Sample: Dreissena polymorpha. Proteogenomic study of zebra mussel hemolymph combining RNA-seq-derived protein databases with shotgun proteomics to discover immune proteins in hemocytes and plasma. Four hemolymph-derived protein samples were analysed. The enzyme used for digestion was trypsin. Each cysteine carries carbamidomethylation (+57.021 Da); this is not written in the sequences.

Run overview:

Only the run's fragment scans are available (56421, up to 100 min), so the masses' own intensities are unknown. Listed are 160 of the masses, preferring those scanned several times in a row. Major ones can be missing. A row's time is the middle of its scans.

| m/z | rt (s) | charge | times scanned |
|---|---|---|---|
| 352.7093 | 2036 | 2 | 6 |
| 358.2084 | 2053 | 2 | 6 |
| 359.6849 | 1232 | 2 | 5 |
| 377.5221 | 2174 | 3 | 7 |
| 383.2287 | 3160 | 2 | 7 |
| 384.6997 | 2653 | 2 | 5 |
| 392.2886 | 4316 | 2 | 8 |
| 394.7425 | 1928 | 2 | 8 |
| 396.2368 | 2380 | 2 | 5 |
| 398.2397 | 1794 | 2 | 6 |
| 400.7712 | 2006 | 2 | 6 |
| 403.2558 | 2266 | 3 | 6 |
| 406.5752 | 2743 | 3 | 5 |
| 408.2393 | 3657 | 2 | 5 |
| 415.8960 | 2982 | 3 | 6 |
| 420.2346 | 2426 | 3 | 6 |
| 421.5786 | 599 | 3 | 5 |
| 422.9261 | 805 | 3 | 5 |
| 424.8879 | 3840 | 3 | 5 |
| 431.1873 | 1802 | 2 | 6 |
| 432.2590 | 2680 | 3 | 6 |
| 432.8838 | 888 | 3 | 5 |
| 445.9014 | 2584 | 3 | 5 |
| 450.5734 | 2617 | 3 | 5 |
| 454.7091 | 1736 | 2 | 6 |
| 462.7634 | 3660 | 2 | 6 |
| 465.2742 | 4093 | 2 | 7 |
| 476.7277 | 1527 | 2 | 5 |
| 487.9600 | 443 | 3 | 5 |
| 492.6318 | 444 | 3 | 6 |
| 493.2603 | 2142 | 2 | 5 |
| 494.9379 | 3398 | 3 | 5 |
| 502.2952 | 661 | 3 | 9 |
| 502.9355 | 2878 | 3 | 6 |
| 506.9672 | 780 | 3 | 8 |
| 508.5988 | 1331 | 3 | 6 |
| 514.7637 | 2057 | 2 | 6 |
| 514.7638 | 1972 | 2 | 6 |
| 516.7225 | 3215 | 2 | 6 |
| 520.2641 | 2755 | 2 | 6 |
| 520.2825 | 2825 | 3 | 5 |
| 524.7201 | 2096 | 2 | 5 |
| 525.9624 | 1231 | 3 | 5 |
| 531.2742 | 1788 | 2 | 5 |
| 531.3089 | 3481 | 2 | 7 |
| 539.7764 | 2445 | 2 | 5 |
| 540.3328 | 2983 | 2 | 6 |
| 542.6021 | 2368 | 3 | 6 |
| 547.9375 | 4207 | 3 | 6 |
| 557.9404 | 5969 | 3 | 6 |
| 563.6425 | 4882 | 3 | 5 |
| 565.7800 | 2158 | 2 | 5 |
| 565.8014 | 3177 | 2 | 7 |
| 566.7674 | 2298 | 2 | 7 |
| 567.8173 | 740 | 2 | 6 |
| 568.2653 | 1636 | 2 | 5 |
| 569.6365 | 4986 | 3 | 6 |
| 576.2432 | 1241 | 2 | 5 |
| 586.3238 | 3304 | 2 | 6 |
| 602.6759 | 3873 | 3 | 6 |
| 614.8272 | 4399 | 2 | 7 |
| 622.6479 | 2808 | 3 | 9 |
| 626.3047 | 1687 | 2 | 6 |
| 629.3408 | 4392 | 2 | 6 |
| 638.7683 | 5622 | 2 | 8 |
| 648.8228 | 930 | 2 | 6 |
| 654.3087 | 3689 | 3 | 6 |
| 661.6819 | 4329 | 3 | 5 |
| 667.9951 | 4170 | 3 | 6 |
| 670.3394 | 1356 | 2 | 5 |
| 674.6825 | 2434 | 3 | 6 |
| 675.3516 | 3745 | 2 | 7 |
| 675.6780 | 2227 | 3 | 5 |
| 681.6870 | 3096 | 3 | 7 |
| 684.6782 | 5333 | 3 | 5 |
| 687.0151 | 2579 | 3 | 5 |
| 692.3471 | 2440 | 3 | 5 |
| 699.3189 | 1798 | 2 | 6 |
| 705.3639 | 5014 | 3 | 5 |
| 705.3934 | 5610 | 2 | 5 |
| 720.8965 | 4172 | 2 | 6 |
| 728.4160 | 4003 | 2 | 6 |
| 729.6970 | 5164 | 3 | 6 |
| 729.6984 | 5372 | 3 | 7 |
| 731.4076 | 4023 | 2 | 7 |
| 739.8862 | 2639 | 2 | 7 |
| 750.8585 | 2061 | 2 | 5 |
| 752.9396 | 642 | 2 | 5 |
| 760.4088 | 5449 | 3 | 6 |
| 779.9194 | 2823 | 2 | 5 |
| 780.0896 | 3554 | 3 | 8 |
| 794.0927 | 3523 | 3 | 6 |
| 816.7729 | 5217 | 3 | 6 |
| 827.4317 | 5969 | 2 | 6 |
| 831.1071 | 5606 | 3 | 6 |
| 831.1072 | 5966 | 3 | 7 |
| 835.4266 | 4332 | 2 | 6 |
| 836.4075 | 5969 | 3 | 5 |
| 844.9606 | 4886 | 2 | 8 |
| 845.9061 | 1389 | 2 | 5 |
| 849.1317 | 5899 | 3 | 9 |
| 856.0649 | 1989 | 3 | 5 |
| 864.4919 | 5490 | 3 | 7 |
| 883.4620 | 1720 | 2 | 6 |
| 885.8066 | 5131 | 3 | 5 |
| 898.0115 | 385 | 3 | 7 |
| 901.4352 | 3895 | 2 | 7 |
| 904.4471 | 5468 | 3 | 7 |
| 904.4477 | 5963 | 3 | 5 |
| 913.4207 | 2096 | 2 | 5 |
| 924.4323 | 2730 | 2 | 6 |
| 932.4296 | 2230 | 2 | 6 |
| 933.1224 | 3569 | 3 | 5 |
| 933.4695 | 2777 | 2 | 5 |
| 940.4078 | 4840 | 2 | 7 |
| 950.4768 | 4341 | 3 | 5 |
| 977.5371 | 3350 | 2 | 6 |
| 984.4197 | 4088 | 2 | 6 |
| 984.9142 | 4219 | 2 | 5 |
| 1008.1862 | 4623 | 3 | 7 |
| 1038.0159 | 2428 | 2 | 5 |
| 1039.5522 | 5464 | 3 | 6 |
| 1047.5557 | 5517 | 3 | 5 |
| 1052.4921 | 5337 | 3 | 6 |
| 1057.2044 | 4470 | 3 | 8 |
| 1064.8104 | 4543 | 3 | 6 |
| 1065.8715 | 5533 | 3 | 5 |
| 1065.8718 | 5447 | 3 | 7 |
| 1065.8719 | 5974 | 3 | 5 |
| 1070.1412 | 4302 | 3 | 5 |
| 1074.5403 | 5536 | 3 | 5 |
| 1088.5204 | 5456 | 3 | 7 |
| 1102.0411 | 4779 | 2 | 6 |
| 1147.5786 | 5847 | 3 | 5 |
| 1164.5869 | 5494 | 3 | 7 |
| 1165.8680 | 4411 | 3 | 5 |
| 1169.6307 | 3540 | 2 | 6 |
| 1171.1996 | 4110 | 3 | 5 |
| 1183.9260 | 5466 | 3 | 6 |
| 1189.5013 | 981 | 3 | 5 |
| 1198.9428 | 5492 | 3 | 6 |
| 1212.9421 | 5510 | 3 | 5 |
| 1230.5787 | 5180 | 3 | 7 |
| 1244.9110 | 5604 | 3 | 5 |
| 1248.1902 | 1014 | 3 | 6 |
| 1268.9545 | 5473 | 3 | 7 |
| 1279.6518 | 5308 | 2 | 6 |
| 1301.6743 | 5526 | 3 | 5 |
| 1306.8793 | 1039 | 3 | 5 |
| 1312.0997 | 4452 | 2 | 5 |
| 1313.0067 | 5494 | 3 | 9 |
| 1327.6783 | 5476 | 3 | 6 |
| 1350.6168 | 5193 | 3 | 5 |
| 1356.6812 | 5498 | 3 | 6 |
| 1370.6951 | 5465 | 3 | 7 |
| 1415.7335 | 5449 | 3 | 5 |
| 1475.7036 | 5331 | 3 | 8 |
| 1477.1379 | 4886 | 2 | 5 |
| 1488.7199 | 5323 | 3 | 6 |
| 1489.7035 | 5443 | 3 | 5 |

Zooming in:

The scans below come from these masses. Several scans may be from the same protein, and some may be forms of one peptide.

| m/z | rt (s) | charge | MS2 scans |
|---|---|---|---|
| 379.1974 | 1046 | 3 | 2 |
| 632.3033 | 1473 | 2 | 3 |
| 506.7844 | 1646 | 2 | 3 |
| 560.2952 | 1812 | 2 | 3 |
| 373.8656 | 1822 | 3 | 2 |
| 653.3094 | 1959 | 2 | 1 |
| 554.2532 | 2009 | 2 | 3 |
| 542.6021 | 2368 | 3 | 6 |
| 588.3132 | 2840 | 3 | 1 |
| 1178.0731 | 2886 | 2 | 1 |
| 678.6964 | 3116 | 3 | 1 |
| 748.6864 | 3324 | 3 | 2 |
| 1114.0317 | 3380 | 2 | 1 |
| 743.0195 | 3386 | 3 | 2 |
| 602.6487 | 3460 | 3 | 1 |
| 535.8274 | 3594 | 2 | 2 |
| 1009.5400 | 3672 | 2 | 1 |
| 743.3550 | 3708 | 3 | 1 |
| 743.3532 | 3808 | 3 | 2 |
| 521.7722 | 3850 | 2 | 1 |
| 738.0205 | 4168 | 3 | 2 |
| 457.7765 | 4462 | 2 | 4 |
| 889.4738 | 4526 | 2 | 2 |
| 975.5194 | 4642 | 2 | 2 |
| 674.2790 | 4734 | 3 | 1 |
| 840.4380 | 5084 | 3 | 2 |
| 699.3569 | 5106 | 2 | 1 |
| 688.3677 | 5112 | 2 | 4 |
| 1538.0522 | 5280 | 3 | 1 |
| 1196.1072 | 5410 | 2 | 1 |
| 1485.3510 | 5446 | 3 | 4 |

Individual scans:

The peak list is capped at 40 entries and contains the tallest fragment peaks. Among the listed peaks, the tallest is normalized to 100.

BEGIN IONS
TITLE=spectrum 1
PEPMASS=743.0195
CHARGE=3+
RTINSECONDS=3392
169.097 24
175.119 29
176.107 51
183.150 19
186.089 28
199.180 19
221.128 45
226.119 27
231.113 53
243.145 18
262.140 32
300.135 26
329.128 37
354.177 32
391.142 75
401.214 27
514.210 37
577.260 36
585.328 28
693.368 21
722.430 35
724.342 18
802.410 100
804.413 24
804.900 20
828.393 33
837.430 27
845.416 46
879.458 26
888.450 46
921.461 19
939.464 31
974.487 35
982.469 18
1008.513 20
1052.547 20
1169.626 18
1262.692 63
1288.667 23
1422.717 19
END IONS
ID: none found

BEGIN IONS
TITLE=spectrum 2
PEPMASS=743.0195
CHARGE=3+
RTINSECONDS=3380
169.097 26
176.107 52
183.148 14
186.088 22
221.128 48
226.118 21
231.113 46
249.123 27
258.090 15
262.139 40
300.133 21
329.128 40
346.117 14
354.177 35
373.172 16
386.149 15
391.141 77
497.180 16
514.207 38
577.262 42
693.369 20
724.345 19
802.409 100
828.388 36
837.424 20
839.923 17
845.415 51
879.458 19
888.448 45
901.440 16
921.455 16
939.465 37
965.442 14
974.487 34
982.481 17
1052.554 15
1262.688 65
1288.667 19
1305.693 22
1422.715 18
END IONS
ID: no peptide assigned

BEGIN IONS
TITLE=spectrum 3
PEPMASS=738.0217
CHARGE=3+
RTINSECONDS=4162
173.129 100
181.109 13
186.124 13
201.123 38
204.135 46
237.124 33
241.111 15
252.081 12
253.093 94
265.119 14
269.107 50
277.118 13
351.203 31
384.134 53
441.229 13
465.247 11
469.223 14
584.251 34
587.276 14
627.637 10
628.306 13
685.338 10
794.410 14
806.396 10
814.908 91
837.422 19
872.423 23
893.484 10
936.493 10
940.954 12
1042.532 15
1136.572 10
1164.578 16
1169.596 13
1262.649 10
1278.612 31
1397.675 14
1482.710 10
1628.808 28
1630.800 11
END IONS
ID: SIMHDPMAMRPFLGYNFGK
Reliability: confident
Peak annotations:
204.135  y2
351.203  y3
465.247  y4
628.306  y5
685.338  y6
1042.532  y9
1628.808  y14
814.908  y14(2+)
872.423  y15(2+)
940.954  y16(2+)
627.637  y16(3+)
201.123  b2
469.223  b4
584.251  b5
186.124  y2-H2O
806.396  y14-NH3(2+)
173.129  a2
441.229  a4
241.111  internal MH-CO
253.093  internal HD
269.107  internal MH
384.134  internal MHD
587.276  internal PMAMR

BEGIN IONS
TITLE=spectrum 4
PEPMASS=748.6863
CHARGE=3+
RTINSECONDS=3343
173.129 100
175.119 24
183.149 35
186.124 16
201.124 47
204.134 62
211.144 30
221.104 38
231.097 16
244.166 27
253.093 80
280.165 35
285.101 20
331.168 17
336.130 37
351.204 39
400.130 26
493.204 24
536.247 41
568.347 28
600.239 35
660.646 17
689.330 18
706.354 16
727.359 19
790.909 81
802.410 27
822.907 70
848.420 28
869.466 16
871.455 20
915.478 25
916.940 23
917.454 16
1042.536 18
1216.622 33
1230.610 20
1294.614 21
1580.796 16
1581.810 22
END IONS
ID: SIM(+15.99)HDPM(+15.99)AMRPFLGYNFGK
Reliability: tentative
Competing matches: SIM(+15.99)HDPMAM(+15.99)RPFLGYNFGK, tentative
The fragments leave the site open.
Peak annotations (top candidate):
204.134  y2
351.204  y3
1042.536  y9
822.907  y14(2+)
201.124  b2
186.124  y2-H2O
1580.796  y14-CH4SO
790.909  y14-CH4SO(2+)
536.247  b5-CH4SO
173.129  a2
400.130  internal M(+15.99)HD
1581.810  y14-CH4SO 13C

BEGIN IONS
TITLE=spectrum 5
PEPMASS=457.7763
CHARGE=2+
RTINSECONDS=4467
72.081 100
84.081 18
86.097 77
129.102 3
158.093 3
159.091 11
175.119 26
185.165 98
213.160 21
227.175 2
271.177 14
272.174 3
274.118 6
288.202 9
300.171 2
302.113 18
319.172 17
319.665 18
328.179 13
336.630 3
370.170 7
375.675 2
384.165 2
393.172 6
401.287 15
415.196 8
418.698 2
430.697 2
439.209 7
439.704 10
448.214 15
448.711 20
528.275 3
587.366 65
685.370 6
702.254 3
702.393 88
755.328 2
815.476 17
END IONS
ID: VLDWIIR
Reliability: confident
Peak annotations:
175.119  y1
288.202  y2
401.287  y3
587.366  y4
702.393  y5
815.476  y6
213.160  b2
158.093  y1-NH3
271.177  y2-NH3
685.370  y5-NH3
185.165  a2
227.175  internal II
272.174  internal WI-CO
274.118  internal DW-CO
300.171  internal WI
302.113  internal DW
415.196  internal LDW
72.081  imm V
86.097  imm L/I
159.091  imm W

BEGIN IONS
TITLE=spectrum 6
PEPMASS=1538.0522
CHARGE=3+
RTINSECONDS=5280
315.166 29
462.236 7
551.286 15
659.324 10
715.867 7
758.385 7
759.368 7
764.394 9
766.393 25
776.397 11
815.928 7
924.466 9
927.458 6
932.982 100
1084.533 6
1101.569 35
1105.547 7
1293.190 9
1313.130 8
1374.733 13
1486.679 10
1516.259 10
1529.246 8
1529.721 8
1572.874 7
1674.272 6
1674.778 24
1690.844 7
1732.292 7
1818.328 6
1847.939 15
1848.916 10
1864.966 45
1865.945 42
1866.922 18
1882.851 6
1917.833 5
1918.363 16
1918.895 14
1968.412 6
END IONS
ID: NSIFTNVAETADGGFFWEGLEDETDPHVTITDWLGNNWRR via the M+2 peak
Reliability: fairly confident
Peak annotations:
1101.569  y8
551.286  y8(2+)
659.324  y10(2+)
715.867  y11(2+)
766.393  y12(2+)
815.928  y13(2+)
1864.966  y15
932.982  y15(2+)
1105.547  y18(2+)
1674.272  y28(2+)
315.166  b3
462.236  b4
776.397  b7
1084.533  y8-NH3
1847.939  y15-NH3
924.466  y15-NH3(2+)
758.385  b7-H2O
759.368  b7-NH3
1674.778  y28(2+) 13C

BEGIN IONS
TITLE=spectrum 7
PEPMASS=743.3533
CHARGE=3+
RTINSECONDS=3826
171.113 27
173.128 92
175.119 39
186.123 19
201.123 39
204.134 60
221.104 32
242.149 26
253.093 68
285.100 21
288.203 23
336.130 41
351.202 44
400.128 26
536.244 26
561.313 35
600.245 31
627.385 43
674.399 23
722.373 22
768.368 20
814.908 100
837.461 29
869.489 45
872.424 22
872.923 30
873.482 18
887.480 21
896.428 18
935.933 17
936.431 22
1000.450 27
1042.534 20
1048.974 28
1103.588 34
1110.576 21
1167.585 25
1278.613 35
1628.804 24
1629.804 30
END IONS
Compared with scan 3, this peptide measures about 15.99 Da heavier. Recurring here: scan 3's b2, y2, y3, y9, y14, y14(2+) and y15(2+). Moved by the same mass: scan 3's b5 to 600.245.
ID: SIM(+15.99)HDPMAMRPFLGYNFGK
Reliability: fairly confident
Peak annotations:
204.134  y2
351.202  y3
1042.534  y9
1628.804  y14
814.908  y14(2+)
872.424  y15(2+)
201.123  b2
600.245  b5
186.123  y2-H2O
536.244  b5-CH4SO
173.128  a2
400.128  internal M(+15.99)HD
872.923  y15(2+) 13C
1629.804  y14 13C

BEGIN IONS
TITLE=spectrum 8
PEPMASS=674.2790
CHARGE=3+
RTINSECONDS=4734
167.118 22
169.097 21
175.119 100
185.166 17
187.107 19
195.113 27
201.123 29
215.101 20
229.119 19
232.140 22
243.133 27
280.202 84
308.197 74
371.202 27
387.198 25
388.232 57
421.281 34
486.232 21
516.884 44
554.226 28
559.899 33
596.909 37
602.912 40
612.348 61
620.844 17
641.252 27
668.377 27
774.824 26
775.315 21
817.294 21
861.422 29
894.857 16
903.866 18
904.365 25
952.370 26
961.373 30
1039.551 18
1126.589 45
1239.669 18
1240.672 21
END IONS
ID: VDEEGQFMWPGFGDNVR with a calcium ion in place of two protons (+37.947 Da) (unlocalised)
Reliability: tentative
Peak annotations:
175.119  y1
388.232  y3
861.422  y8
559.899  y14(3+)
903.866  y15(2+)
602.912  y15(3+)
961.373  y16(2+)
641.252  y16(3+)
215.101  b2
371.202  y3-NH3
486.232  y4-NH3
894.857  y15-H2O(2+)
952.370  y16-H2O(2+)
187.107  a2
904.365  y15(2+) 13C

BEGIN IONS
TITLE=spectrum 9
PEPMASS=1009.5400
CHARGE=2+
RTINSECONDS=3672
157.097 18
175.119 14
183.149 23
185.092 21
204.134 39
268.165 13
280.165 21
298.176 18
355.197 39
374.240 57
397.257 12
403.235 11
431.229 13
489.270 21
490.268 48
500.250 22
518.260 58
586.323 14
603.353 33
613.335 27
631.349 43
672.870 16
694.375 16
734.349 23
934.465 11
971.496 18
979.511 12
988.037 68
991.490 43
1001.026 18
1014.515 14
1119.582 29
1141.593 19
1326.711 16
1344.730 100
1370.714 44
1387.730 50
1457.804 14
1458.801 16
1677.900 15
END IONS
ID: SPIGYLPK(+43.01)KGSINMDGLGK
Reliability: fairly confident
Peak annotations:
204.134  y2
374.240  y4
489.270  y5
734.349  y7
934.465  y9
991.490  y10
1119.582  y11
1387.730  y13
694.375  y13(2+)
185.092  b2
298.176  b3
355.197  b4
518.260  b5
631.349  b6
586.323  b11(2+)
1370.714  y13-NH3
280.165  b3-H2O
500.250  b5-H2O
613.335  b6-H2O
157.097  a2
490.268  a5
603.353  a6
1001.026  prec-NH3(2+)
268.165  internal PIG
397.257  internal PK(+43.01)K
431.229  internal PIGY

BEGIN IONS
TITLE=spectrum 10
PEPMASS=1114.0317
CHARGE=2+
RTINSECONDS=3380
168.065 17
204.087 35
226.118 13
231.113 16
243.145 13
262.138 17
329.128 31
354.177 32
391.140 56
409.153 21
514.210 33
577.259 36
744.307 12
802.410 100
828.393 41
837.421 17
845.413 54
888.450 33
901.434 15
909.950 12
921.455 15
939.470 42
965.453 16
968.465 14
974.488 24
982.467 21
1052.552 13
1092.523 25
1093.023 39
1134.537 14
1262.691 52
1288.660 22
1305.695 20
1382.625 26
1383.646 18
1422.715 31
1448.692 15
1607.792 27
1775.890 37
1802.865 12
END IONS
ID: unknown

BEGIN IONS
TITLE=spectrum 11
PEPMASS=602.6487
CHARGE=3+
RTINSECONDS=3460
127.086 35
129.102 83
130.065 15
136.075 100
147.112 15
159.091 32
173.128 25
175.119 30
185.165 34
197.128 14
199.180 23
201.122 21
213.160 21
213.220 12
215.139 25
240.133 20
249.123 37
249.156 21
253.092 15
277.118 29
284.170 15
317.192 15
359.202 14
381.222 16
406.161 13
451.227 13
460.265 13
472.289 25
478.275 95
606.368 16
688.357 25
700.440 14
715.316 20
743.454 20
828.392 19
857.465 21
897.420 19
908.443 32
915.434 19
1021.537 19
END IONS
ID: YLDHWLSLEK(+43.01)PPHK
Reliability: tentative
Peak annotations:
147.112  y1
284.170  y2
381.222  y3
478.275  y4
715.316  b5
828.392  b6
915.434  b7
129.102  y1-H2O
460.265  y4-H2O
897.420  b7-H2O
249.156  a2
136.075  imm Y
159.091  imm W

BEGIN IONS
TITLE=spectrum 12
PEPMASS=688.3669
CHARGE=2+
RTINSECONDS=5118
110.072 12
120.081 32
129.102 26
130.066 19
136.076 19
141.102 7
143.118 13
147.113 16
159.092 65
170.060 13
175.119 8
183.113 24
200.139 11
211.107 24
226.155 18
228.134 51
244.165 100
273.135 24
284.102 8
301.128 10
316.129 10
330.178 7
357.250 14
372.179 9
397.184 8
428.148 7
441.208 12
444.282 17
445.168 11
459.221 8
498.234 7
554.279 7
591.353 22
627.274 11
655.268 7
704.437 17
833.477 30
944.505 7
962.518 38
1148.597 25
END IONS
ID: INWEELFSLPK
Reliability: confident
Peak annotations:
147.113  y1
244.165  y2
357.250  y3
444.282  y4
591.353  y5
704.437  y6
833.477  y7
962.518  y8
1148.597  y9
228.134  b2
129.102  y1-H2O
226.155  y2-H2O
944.505  y8-H2O
211.107  b2-NH3
397.184  b3-NH3
655.268  b5-NH3
200.139  a2
273.135  internal NW-CO
301.128  internal NW
316.129  internal WE
372.179  internal EEL
120.081  imm F
159.092  imm W

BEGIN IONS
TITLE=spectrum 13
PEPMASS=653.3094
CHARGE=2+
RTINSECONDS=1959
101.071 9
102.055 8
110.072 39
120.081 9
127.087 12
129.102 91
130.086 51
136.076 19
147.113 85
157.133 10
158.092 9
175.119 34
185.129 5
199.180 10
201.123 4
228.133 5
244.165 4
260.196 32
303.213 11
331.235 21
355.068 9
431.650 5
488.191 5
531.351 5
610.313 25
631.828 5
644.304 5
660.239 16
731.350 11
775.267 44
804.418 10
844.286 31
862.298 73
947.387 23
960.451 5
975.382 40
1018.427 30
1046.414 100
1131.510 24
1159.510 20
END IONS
ID: (+42.01)-RCEGDDSIAIK
Reliability: leaning
Peak annotations:
147.113  y1
260.196  y2
331.235  y3
531.351  y5
488.191  b3
660.239  b5
775.267  b6
862.298  b7
431.650  b7(2+)
975.382  b8
1046.414  b9
1159.510  b10
129.102  y1-H2O
130.086  y1-NH3
844.286  b7-H2O
947.387  a8
1018.427  a9
1131.510  a10
644.304  prec-H2O(2+)
157.133  internal IA-CO
185.129  internal IA
201.123  internal SI
102.055  imm E

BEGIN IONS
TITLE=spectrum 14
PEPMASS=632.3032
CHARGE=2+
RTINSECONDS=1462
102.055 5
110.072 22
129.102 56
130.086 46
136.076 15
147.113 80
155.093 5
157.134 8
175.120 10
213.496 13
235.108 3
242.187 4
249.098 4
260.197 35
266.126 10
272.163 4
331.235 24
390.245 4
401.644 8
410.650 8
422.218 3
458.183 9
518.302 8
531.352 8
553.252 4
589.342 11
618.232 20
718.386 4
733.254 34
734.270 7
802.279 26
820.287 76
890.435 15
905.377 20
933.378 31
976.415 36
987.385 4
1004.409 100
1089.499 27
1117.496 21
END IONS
ID: RCEGDDSIAIK
Reliability: confident
Peak annotations:
147.113  y1
260.197  y2
331.235  y3
531.352  y5
618.232  b5
733.254  b6
820.287  b7
410.650  b7(2+)
933.378  b8
1004.409  b9
1117.496  b10
129.102  y1-H2O
130.086  y1-NH3
242.187  y2-H2O
1089.499  y10-H2O
802.279  b7-H2O
401.644  b7-H2O(2+)
458.183  b8-H2O(2+)
987.385  b9-NH3
905.377  a8
976.415  a9
272.163  internal SIA
102.055  imm E

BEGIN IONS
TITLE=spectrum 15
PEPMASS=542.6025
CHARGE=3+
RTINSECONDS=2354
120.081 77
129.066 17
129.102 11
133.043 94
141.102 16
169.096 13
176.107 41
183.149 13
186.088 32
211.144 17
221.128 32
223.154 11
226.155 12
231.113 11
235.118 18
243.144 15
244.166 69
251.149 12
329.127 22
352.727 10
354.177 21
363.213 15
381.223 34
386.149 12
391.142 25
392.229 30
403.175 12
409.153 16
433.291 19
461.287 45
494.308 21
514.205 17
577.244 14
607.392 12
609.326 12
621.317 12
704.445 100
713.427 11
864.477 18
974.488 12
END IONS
ID: FTCPAGQCPIIHPK
Reliability: confident
Peak annotations:
244.166  y2
381.223  y3
494.308  y4
607.392  y5
704.445  y6
352.727  y6(2+)
864.477  y7
609.326  y11(2+)
409.153  b3
577.244  b5
129.102  y1-H2O
226.155  y2-H2O
363.213  y3-H2O
231.113  b2-H2O
391.142  b3-H2O
221.128  a2
129.066  internal AG
141.102  internal PA-CO
169.096  internal PA
183.149  internal PI-CO
186.088  internal GQ
211.144  internal PI
223.154  internal IH-CO
235.118  internal HP
251.149  internal IH
329.127  internal CPA
354.177  internal PAGQ
386.149  internal QCP
461.287  internal PIIH
514.205  internal PAGQC
120.081  imm F
133.043  imm C(cam)

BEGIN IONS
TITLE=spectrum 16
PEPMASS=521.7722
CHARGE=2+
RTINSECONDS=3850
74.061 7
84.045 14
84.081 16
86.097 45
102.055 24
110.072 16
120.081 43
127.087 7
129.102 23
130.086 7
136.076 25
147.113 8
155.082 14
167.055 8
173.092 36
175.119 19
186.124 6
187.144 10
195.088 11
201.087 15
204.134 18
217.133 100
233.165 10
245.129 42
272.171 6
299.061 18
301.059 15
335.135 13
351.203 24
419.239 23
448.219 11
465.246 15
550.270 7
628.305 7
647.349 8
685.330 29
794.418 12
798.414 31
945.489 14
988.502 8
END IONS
Relative to scan 3, this peptide measures about 1169.51 Da lighter. Recurring here: scan 3's y2, y3, y4, y5 and y6.
ID: PFLGYNFGK
Reliability: confident
Peak annotations:
147.113  y1
204.134  y2
351.203  y3
465.246  y4
628.305  y5
685.330  y6
798.414  y7
945.489  y8
245.129  b2
129.102  y1-H2O
130.086  y1-NH3
186.124  y2-H2O
448.219  y4-NH3
217.133  a2
335.135  internal GYN
84.081  imm K-NH3
86.097  imm L/I
120.081  imm F
136.076  imm Y

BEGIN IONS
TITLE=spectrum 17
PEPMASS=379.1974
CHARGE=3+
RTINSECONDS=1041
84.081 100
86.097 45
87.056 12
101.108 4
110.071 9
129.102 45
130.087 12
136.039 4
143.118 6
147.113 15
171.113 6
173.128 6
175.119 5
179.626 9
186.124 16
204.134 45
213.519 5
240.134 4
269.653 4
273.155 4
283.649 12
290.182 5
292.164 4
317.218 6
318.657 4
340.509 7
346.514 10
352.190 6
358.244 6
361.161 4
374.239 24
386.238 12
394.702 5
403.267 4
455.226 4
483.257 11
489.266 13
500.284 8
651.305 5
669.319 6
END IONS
Compared with scan 9, this peptide measures about 882.50 Da lighter. The peaks in common include that scan's y2, y4 and y5.
ID: KGSINM(+15.99)DGLGK
Reliability: confident
Peak annotations:
147.113  y1
204.134  y2
317.218  y3
374.239  y4
489.266  y5
318.657  y6(2+)
186.124  b2
273.155  b3
386.238  b4
500.284  b5
129.102  y1-H2O
130.087  y1-NH3
483.257  b5-NH3
101.108  a1
358.244  a4
143.118  internal GL-CO
171.113  internal GL
84.081  imm K-NH3
86.097  imm L/I
87.056  imm N

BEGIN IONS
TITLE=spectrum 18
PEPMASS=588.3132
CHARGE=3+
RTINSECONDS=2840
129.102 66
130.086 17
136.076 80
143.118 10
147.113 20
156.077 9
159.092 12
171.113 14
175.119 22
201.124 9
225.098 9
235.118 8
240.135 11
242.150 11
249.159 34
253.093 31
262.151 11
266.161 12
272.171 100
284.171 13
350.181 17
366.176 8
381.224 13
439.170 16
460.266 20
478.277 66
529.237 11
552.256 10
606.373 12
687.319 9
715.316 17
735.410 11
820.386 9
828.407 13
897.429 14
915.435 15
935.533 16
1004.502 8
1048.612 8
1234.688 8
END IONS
ID: YLDHWLSLEKPPHK
Reliability: confident
Peak annotations:
147.113  y1
284.171  y2
381.224  y3
478.277  y4
606.373  y5
735.410  y6
935.533  y8
1048.612  y9
1234.688  y10
529.237  b4
715.316  b5
828.407  b6
915.435  b7
129.102  y1-H2O
130.086  y1-NH3
266.161  y2-H2O
460.266  y4-H2O
897.429  b7-H2O
249.159  a2
201.124  internal LS
225.098  internal DH-CO
235.118  internal PH
253.093  internal DH
366.176  internal LDH
439.170  internal DHW
552.256  internal LDHW
136.076  imm Y
159.092  imm W

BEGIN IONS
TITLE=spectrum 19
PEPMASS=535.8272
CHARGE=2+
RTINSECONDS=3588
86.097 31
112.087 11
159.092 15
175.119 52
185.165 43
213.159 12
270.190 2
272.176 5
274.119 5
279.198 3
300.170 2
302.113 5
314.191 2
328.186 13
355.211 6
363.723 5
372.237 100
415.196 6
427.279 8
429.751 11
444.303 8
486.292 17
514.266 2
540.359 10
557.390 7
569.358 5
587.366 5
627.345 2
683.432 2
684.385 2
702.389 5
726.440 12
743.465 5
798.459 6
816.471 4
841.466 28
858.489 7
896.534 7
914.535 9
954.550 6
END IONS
Relative to scan 5, this peptide measures about 156.10 Da heavier. Recurring here: scan 5's b2 and y1. Shifted by that mass: scan 5's y2 to 444.303 (y3 here), y3 to 557.390 (y4 here), y4 to 743.465 (y5 here), y5 to 858.489 (y6 here).
ID: VLDWIIRR
Reliability: confident
Peak annotations:
175.119  y1
444.303  y3
557.390  y4
279.198  y4(2+)
743.465  y5
372.237  y5(2+)
858.489  y6
429.751  y6(2+)
486.292  y7(2+)
213.159  b2
328.186  b3
514.266  b4
627.345  b5
896.534  b7
314.191  y2-NH3
427.279  y3-NH3
540.359  y4-NH3
726.440  y5-NH3
363.723  y5-NH3(2+)
841.466  y6-NH3
954.550  y7-NH3
185.165  a2
270.190  internal IR
272.176  internal WI-CO
274.119  internal DW-CO
300.170  internal WI
302.113  internal DW
415.196  internal LDW
569.358  internal WIIR
86.097  imm L/I
112.087  imm R-NH3
159.092  imm W

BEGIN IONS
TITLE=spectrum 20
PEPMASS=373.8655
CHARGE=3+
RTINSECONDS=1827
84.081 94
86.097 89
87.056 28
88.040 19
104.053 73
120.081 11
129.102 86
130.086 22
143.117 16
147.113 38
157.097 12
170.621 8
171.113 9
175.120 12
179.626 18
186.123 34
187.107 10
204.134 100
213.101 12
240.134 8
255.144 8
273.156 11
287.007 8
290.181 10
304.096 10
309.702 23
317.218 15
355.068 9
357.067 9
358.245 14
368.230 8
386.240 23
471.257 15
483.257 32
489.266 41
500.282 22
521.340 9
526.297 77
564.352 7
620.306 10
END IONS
Relative to scan 17, this peptide measures about 16.00 Da lighter. Shared peaks include scan 17's b2, b3, b4, b5, y1, y2, y3 and y5.
ID: KGSINMDGLGK
Reliability: confident
Peak annotations:
147.113  y1
204.134  y2
317.218  y3
489.266  y5
620.306  y6
186.123  b2
273.156  b3
386.240  b4
500.282  b5
129.102  y1-H2O
130.086  y1-NH3
187.107  y2-NH3
471.257  y5-H2O
255.144  b3-H2O
368.230  b4-H2O
483.257  b5-NH3
358.245  a4
143.117  internal GL-CO
171.113  internal GL
304.096  internal MDG
84.081  imm K-NH3
86.097  imm L/I
87.056  imm N
88.040  imm D
104.053  imm M

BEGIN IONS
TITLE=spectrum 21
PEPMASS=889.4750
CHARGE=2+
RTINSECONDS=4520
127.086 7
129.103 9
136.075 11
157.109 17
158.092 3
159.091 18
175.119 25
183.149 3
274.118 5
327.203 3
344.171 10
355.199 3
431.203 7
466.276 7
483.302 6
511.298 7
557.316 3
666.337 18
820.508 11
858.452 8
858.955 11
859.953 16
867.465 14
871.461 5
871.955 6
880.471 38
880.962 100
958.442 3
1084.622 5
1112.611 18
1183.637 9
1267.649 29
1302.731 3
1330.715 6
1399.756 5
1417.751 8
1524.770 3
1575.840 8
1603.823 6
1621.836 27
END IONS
ID: RPTGVPLVYEAFSWR
Reliability: confident
Peak annotations:
175.119  y1
666.337  y5
958.442  y7
1267.649  y10
1524.770  y13
1621.836  y14
511.298  b5
820.508  b8
1112.611  b10
1183.637  b11
1330.715  b12
1417.751  b13
1603.823  b14
157.109  y1-H2O
158.092  y1-NH3
344.171  y2-NH3
431.203  y3-NH3
483.302  a5
1084.622  a10
1575.840  a14
880.471  prec-H2O(2+)
880.962  prec-NH3(2+)
274.118  internal SW
355.199  internal PTGV
136.075  imm Y
159.091  imm W

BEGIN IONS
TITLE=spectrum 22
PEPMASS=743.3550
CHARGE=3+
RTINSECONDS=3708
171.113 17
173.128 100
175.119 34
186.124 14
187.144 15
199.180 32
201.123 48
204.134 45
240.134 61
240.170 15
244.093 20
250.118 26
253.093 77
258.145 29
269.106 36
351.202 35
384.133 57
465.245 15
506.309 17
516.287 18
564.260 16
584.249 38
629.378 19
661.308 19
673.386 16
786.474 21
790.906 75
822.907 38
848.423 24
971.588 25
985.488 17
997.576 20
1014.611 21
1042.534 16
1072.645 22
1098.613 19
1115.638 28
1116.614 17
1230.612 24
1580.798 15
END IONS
ID: SIMHDPM(+15.99)AMRPFLGYNFGK
Reliability: tentative
Competing matches: SIMHDPMAM(+15.99)RPFLGYNFGK, tentative
The fragments leave the site open.
Peak annotations (top candidate):
204.134  y2
351.202  y3
465.245  y4
1042.534  y9
822.907  y14(2+)
201.123  b2
584.249  b5
186.124  y2-H2O
1580.798  y14-CH4SO
790.906  y14-CH4SO(2+)
173.128  a2
384.133  internal MHD

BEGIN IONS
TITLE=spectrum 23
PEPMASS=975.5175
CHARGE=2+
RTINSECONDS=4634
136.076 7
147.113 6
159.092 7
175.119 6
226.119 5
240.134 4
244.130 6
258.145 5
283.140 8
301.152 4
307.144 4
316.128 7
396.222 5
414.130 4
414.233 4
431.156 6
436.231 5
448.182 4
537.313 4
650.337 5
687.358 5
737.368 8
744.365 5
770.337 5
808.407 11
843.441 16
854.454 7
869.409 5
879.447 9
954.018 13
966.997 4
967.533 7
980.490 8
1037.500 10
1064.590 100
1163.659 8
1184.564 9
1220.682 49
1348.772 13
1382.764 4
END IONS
ID: WEDK(+43.01)KGVPISAFIFGGR
Reliability: fairly confident
Peak annotations:
175.119  y1
436.231  y4
854.454  y8
967.533  y9
1064.590  y10
1163.659  y11
1220.682  y12
1348.772  y13
316.128  b2
431.156  b3
869.409  b7-NH3
879.447  b16-H2O(2+)
966.997  prec-NH3(2+)
159.092  imm W

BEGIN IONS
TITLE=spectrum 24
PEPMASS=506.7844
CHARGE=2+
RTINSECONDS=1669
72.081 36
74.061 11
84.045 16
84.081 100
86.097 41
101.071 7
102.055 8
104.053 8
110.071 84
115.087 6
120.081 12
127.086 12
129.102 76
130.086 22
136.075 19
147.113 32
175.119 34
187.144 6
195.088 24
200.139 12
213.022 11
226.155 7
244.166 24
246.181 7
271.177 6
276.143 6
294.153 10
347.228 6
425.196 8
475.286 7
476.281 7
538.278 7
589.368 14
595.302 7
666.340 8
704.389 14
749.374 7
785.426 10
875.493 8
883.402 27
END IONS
ID: HGVMIGATVK
Reliability: confident
Peak annotations:
147.113  y1
246.181  y2
347.228  y3
475.286  y5
875.493  y9
195.088  b2
294.153  b3
425.196  b4
538.278  b5
595.302  b6
666.340  b7
129.102  y1-H2O
130.086  y1-NH3
276.143  b3-H2O
749.374  b8-H2O
72.081  imm V
74.061  imm T
84.081  imm K-NH3
86.097  imm L/I
104.053  imm M
110.071  imm H

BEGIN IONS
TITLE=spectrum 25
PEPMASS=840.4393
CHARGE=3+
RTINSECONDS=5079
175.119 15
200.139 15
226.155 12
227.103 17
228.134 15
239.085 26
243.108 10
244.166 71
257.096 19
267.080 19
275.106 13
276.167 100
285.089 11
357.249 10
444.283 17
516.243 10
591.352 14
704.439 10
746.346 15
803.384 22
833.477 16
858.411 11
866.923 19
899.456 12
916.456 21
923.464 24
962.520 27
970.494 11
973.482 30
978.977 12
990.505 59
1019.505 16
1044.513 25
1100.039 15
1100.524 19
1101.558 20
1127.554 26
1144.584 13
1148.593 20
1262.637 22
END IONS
ID: not identified

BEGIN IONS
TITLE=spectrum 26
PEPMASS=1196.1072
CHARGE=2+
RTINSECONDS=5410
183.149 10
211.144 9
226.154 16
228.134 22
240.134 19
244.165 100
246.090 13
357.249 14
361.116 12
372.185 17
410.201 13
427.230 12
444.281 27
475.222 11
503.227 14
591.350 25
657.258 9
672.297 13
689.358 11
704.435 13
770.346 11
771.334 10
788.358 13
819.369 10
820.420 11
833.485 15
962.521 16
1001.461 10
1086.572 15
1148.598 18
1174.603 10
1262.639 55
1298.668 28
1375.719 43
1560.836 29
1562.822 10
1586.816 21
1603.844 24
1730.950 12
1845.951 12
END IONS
Compared with scan 12, this peptide measures about 1015.48 Da heavier. The peaks in common include that scan's y2, y3, y4, y5, y6, y8 and y9.
ID: GSINMDGLGK(+43.01)INWEELFSLPK
Reliability: fairly confident
Peak annotations:
244.165  y2
357.249  y3
444.281  y4
591.350  y5
704.435  y6
962.521  y8
1148.598  y9
1262.639  y10
1375.719  y11
1603.844  y13
372.185  b4
503.227  b5
788.358  b8
226.154  y2-H2O
1586.816  y13-NH3
240.134  b3-H2O
770.346  b8-H2O
771.334  b8-NH3
183.149  internal LP-CO
211.144  internal LP
228.134  internal IN
246.090  internal NM
361.116  internal NMD

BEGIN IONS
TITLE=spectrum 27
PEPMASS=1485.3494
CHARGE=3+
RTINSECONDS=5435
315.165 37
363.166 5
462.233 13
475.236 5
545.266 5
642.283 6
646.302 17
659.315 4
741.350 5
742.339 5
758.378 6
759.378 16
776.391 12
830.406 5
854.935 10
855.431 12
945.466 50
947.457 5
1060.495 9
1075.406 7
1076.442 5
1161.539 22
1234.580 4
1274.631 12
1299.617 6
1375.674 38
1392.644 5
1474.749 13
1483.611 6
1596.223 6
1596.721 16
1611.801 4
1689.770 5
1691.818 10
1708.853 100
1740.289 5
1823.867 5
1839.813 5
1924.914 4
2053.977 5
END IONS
ID: NSIFTNVAETADGGFFWEGLEDETDPHVTITDWLGNNWR
Reliability: confident
Peak annotations:
475.236  y3
646.302  y5
759.378  y6
945.466  y7
1060.495  y8
1161.539  y9
1274.631  y10
1375.674  y11
1474.749  y12
1611.801  y13
1708.853  y14
854.935  y14(2+)
1823.867  y15
1924.914  y16
2053.977  y17
1234.580  y21(2+)
1596.223  y27(2+)
1839.813  y32(2+)
315.165  b3
462.233  b4
776.391  b7
1691.818  y14-NH3
545.266  b5-H2O
659.315  b6-H2O
758.378  b7-H2O
830.406  b8-NH3
363.166  internal FTN
855.431  y14(2+) 13C
1596.721  y27(2+) 13C

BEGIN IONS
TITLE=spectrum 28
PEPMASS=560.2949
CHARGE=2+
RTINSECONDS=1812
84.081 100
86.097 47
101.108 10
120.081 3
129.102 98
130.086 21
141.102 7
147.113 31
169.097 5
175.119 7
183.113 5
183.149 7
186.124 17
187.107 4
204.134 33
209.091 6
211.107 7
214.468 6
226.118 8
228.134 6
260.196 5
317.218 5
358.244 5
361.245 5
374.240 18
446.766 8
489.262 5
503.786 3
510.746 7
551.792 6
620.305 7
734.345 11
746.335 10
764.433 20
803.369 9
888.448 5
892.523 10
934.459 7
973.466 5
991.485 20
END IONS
The same neutral mass as scan 20, in a different charge state and at about the same time. Shared peaks include scan 20's b2, y1, y2, y3, y5 and y6.
ID: KGSINMDGLGK
Reliability: confident
Peak annotations:
147.113  y1
204.134  y2
317.218  y3
374.240  y4
489.262  y5
620.305  y6
734.345  y7
934.459  y9
991.485  y10
186.124  b2
803.369  b8
973.466  b10
129.102  y1-H2O
130.086  y1-NH3
187.107  y2-NH3
169.097  b2-NH3
101.108  a1
228.134  internal IN
84.081  imm K-NH3
86.097  imm L/I

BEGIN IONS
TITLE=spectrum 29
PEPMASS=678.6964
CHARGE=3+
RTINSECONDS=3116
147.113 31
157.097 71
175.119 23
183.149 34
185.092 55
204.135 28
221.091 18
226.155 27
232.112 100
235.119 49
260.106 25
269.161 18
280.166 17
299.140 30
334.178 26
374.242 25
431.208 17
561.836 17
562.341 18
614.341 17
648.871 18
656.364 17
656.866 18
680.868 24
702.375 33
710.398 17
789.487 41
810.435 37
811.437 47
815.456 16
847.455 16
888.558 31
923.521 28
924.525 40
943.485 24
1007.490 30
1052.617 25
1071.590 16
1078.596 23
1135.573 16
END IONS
ID: unknown

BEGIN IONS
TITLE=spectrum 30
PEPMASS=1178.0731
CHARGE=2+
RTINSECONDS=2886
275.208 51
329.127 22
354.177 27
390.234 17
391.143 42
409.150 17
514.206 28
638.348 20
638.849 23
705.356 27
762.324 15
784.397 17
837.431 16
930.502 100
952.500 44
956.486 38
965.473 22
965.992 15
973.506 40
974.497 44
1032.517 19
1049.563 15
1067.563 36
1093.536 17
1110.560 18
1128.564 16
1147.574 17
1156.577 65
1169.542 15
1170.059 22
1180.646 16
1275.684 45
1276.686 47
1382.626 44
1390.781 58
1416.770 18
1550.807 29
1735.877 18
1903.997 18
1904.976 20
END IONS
ID: none found

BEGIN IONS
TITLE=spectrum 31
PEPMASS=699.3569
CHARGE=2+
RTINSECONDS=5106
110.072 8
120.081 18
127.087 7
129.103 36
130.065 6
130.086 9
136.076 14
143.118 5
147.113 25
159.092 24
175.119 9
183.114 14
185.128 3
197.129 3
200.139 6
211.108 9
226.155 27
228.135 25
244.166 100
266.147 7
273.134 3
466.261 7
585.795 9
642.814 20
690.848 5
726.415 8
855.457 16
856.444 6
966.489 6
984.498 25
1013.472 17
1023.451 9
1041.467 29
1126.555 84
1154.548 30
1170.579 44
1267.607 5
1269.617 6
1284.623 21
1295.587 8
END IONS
ID: unidentified

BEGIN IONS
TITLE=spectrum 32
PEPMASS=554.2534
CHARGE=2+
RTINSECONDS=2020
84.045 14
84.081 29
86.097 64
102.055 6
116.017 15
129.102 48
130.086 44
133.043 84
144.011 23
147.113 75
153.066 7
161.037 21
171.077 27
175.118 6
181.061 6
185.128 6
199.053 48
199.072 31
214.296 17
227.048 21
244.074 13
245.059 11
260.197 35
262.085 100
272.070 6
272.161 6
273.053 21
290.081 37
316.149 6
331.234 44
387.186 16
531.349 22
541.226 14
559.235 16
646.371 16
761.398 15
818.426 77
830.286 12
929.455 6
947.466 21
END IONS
Against scan 14, this peptide measures about 156.10 Da lighter. Recurring here: scan 14's y1, y2, y3 and y5.
ID: CEGDDSIAIK
Reliability: confident
Peak annotations:
147.113  y1
260.197  y2
331.234  y3
531.349  y5
646.371  y6
761.398  y7
818.426  y8
947.466  y9
290.081  b2
129.102  y1-H2O
130.086  y1-NH3
929.455  y9-H2O
272.070  b2-H2O
133.043  a1
262.085  a2
185.128  internal IA
272.161  internal SIA
316.149  internal DSI
387.186  internal DSIA
84.045  imm E-H2O
84.081  imm K-NH3
86.097  imm L/I
102.055  imm E

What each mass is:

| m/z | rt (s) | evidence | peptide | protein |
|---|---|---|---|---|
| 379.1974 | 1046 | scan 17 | KGSINM(+15.99)DGLGK | phosphoenolpyruvate carboxykinase (GTP) (A0A9D4E6I1) |
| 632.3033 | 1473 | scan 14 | RCEGDDSIAIK | phosphoenolpyruvate carboxykinase (GTP) (A0A9D4E6I1) |
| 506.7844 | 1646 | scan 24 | HGVMIGATVK | phosphoenolpyruvate carboxykinase (GTP) (A0A9D4E6I1) |
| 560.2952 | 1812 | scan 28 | KGSINMDGLGK | phosphoenolpyruvate carboxykinase (GTP) (A0A9D4E6I1) |
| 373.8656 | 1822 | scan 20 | KGSINMDGLGK | phosphoenolpyruvate carboxykinase (GTP) (A0A9D4E6I1) |
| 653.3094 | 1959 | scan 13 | (+42.01)-RCEGDDSIAIK (uncertain) | phosphoenolpyruvate carboxykinase (GTP) (A0A9D4E6I1), if the peptide is right |
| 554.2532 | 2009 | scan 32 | CEGDDSIAIK | phosphoenolpyruvate carboxykinase (GTP) (A0A9D4E6I1) |
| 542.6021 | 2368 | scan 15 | FTCPAGQCPIIHPK | phosphoenolpyruvate carboxykinase (GTP) (A0A9D4E6I1) |
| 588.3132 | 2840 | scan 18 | YLDHWLSLEKPPHK | phosphoenolpyruvate carboxykinase (GTP) (A0A9D4E6I1) |
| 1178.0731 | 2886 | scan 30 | unknown | - |
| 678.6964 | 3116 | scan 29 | unknown | - |
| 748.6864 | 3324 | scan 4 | SIM(+15.99)HDPM(+15.99)AMRPFLGYNFGK (site uncertain) | phosphoenolpyruvate carboxykinase (GTP) (A0A9D4E6I1) |
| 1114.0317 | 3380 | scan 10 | unknown | - |
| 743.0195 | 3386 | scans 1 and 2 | unknown | - |
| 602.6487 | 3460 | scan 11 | YLDHWLSLEK(+43.01)PPHK (only a guess) | phosphoenolpyruvate carboxykinase (GTP) (A0A9D4E6I1), if the peptide is right |
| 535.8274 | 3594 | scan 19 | VLDWIIRR | phosphoenolpyruvate carboxykinase (GTP) (A0A9D4E6I1) |
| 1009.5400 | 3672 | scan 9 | SPIGYLPK(+43.01)KGSINMDGLGK | phosphoenolpyruvate carboxykinase (GTP) (A0A9D4E6I1) |
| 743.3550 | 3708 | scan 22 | SIMHDPM(+15.99)AMRPFLGYNFGK (site uncertain) | phosphoenolpyruvate carboxykinase (GTP) (A0A9D4E6I1) |
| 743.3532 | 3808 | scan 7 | SIM(+15.99)HDPMAMRPFLGYNFGK | phosphoenolpyruvate carboxykinase (GTP) (A0A9D4E6I1) |
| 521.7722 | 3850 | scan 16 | PFLGYNFGK | phosphoenolpyruvate carboxykinase (GTP) (A0A9D4E6I1) |
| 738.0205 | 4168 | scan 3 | SIMHDPMAMRPFLGYNFGK | phosphoenolpyruvate carboxykinase (GTP) (A0A9D4E6I1) |
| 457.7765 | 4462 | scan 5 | VLDWIIR | phosphoenolpyruvate carboxykinase (GTP) (A0A9D4E6I1) |
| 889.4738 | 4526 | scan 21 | RPTGVPLVYEAFSWR | phosphoenolpyruvate carboxykinase (GTP) (A0A9D4E6I1) |
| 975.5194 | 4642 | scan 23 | WEDK(+43.01)KGVPISAFIFGGR | phosphoenolpyruvate carboxykinase (GTP) (A0A9D4E6I1) |
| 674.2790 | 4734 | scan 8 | VDEEGQFMWPGFGDNVR and a calcium ion in place of two protons (+37.947 Da), position not fixed by the fragments (only a guess) | phosphoenolpyruvate carboxykinase (GTP) (A0A9D4E6I1), if the peptide is right |
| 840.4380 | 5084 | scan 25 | unknown | - |
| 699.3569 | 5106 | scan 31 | unknown | - |
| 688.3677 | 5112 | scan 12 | INWEELFSLPK | phosphoenolpyruvate carboxykinase (GTP) (A0A9D4E6I1) |
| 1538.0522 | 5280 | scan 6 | NSIFTNVAETADGGFFWEGLEDETDPHVTITDWLGNNWRR via the M+2 peak | phosphoenolpyruvate carboxykinase (GTP) (A0A9D4E6I1) |
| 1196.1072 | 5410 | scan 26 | GSINMDGLGK(+43.01)INWEELFSLPK | phosphoenolpyruvate carboxykinase (GTP) (A0A9D4E6I1) |
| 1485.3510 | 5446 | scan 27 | NSIFTNVAETADGGFFWEGLEDETDPHVTITDWLGNNWR | phosphoenolpyruvate carboxykinase (GTP) (A0A9D4E6I1) |

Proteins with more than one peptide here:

- Scans 3, 4, 5, 6, 7, 9, 12, 14, 15, 16, 17, 18, 19, 20, 21, 22, 23, 24, 26, 27, 28 and 32: 17 peptides of phosphoenolpyruvate carboxykinase (GTP) (DPMN_174514, A0A9D4E6I1). These scans cover residues 375-414, 427-482, 495-527 and 556-603 of its 650 residues. Scans 8, 11 and 13 may belong here too.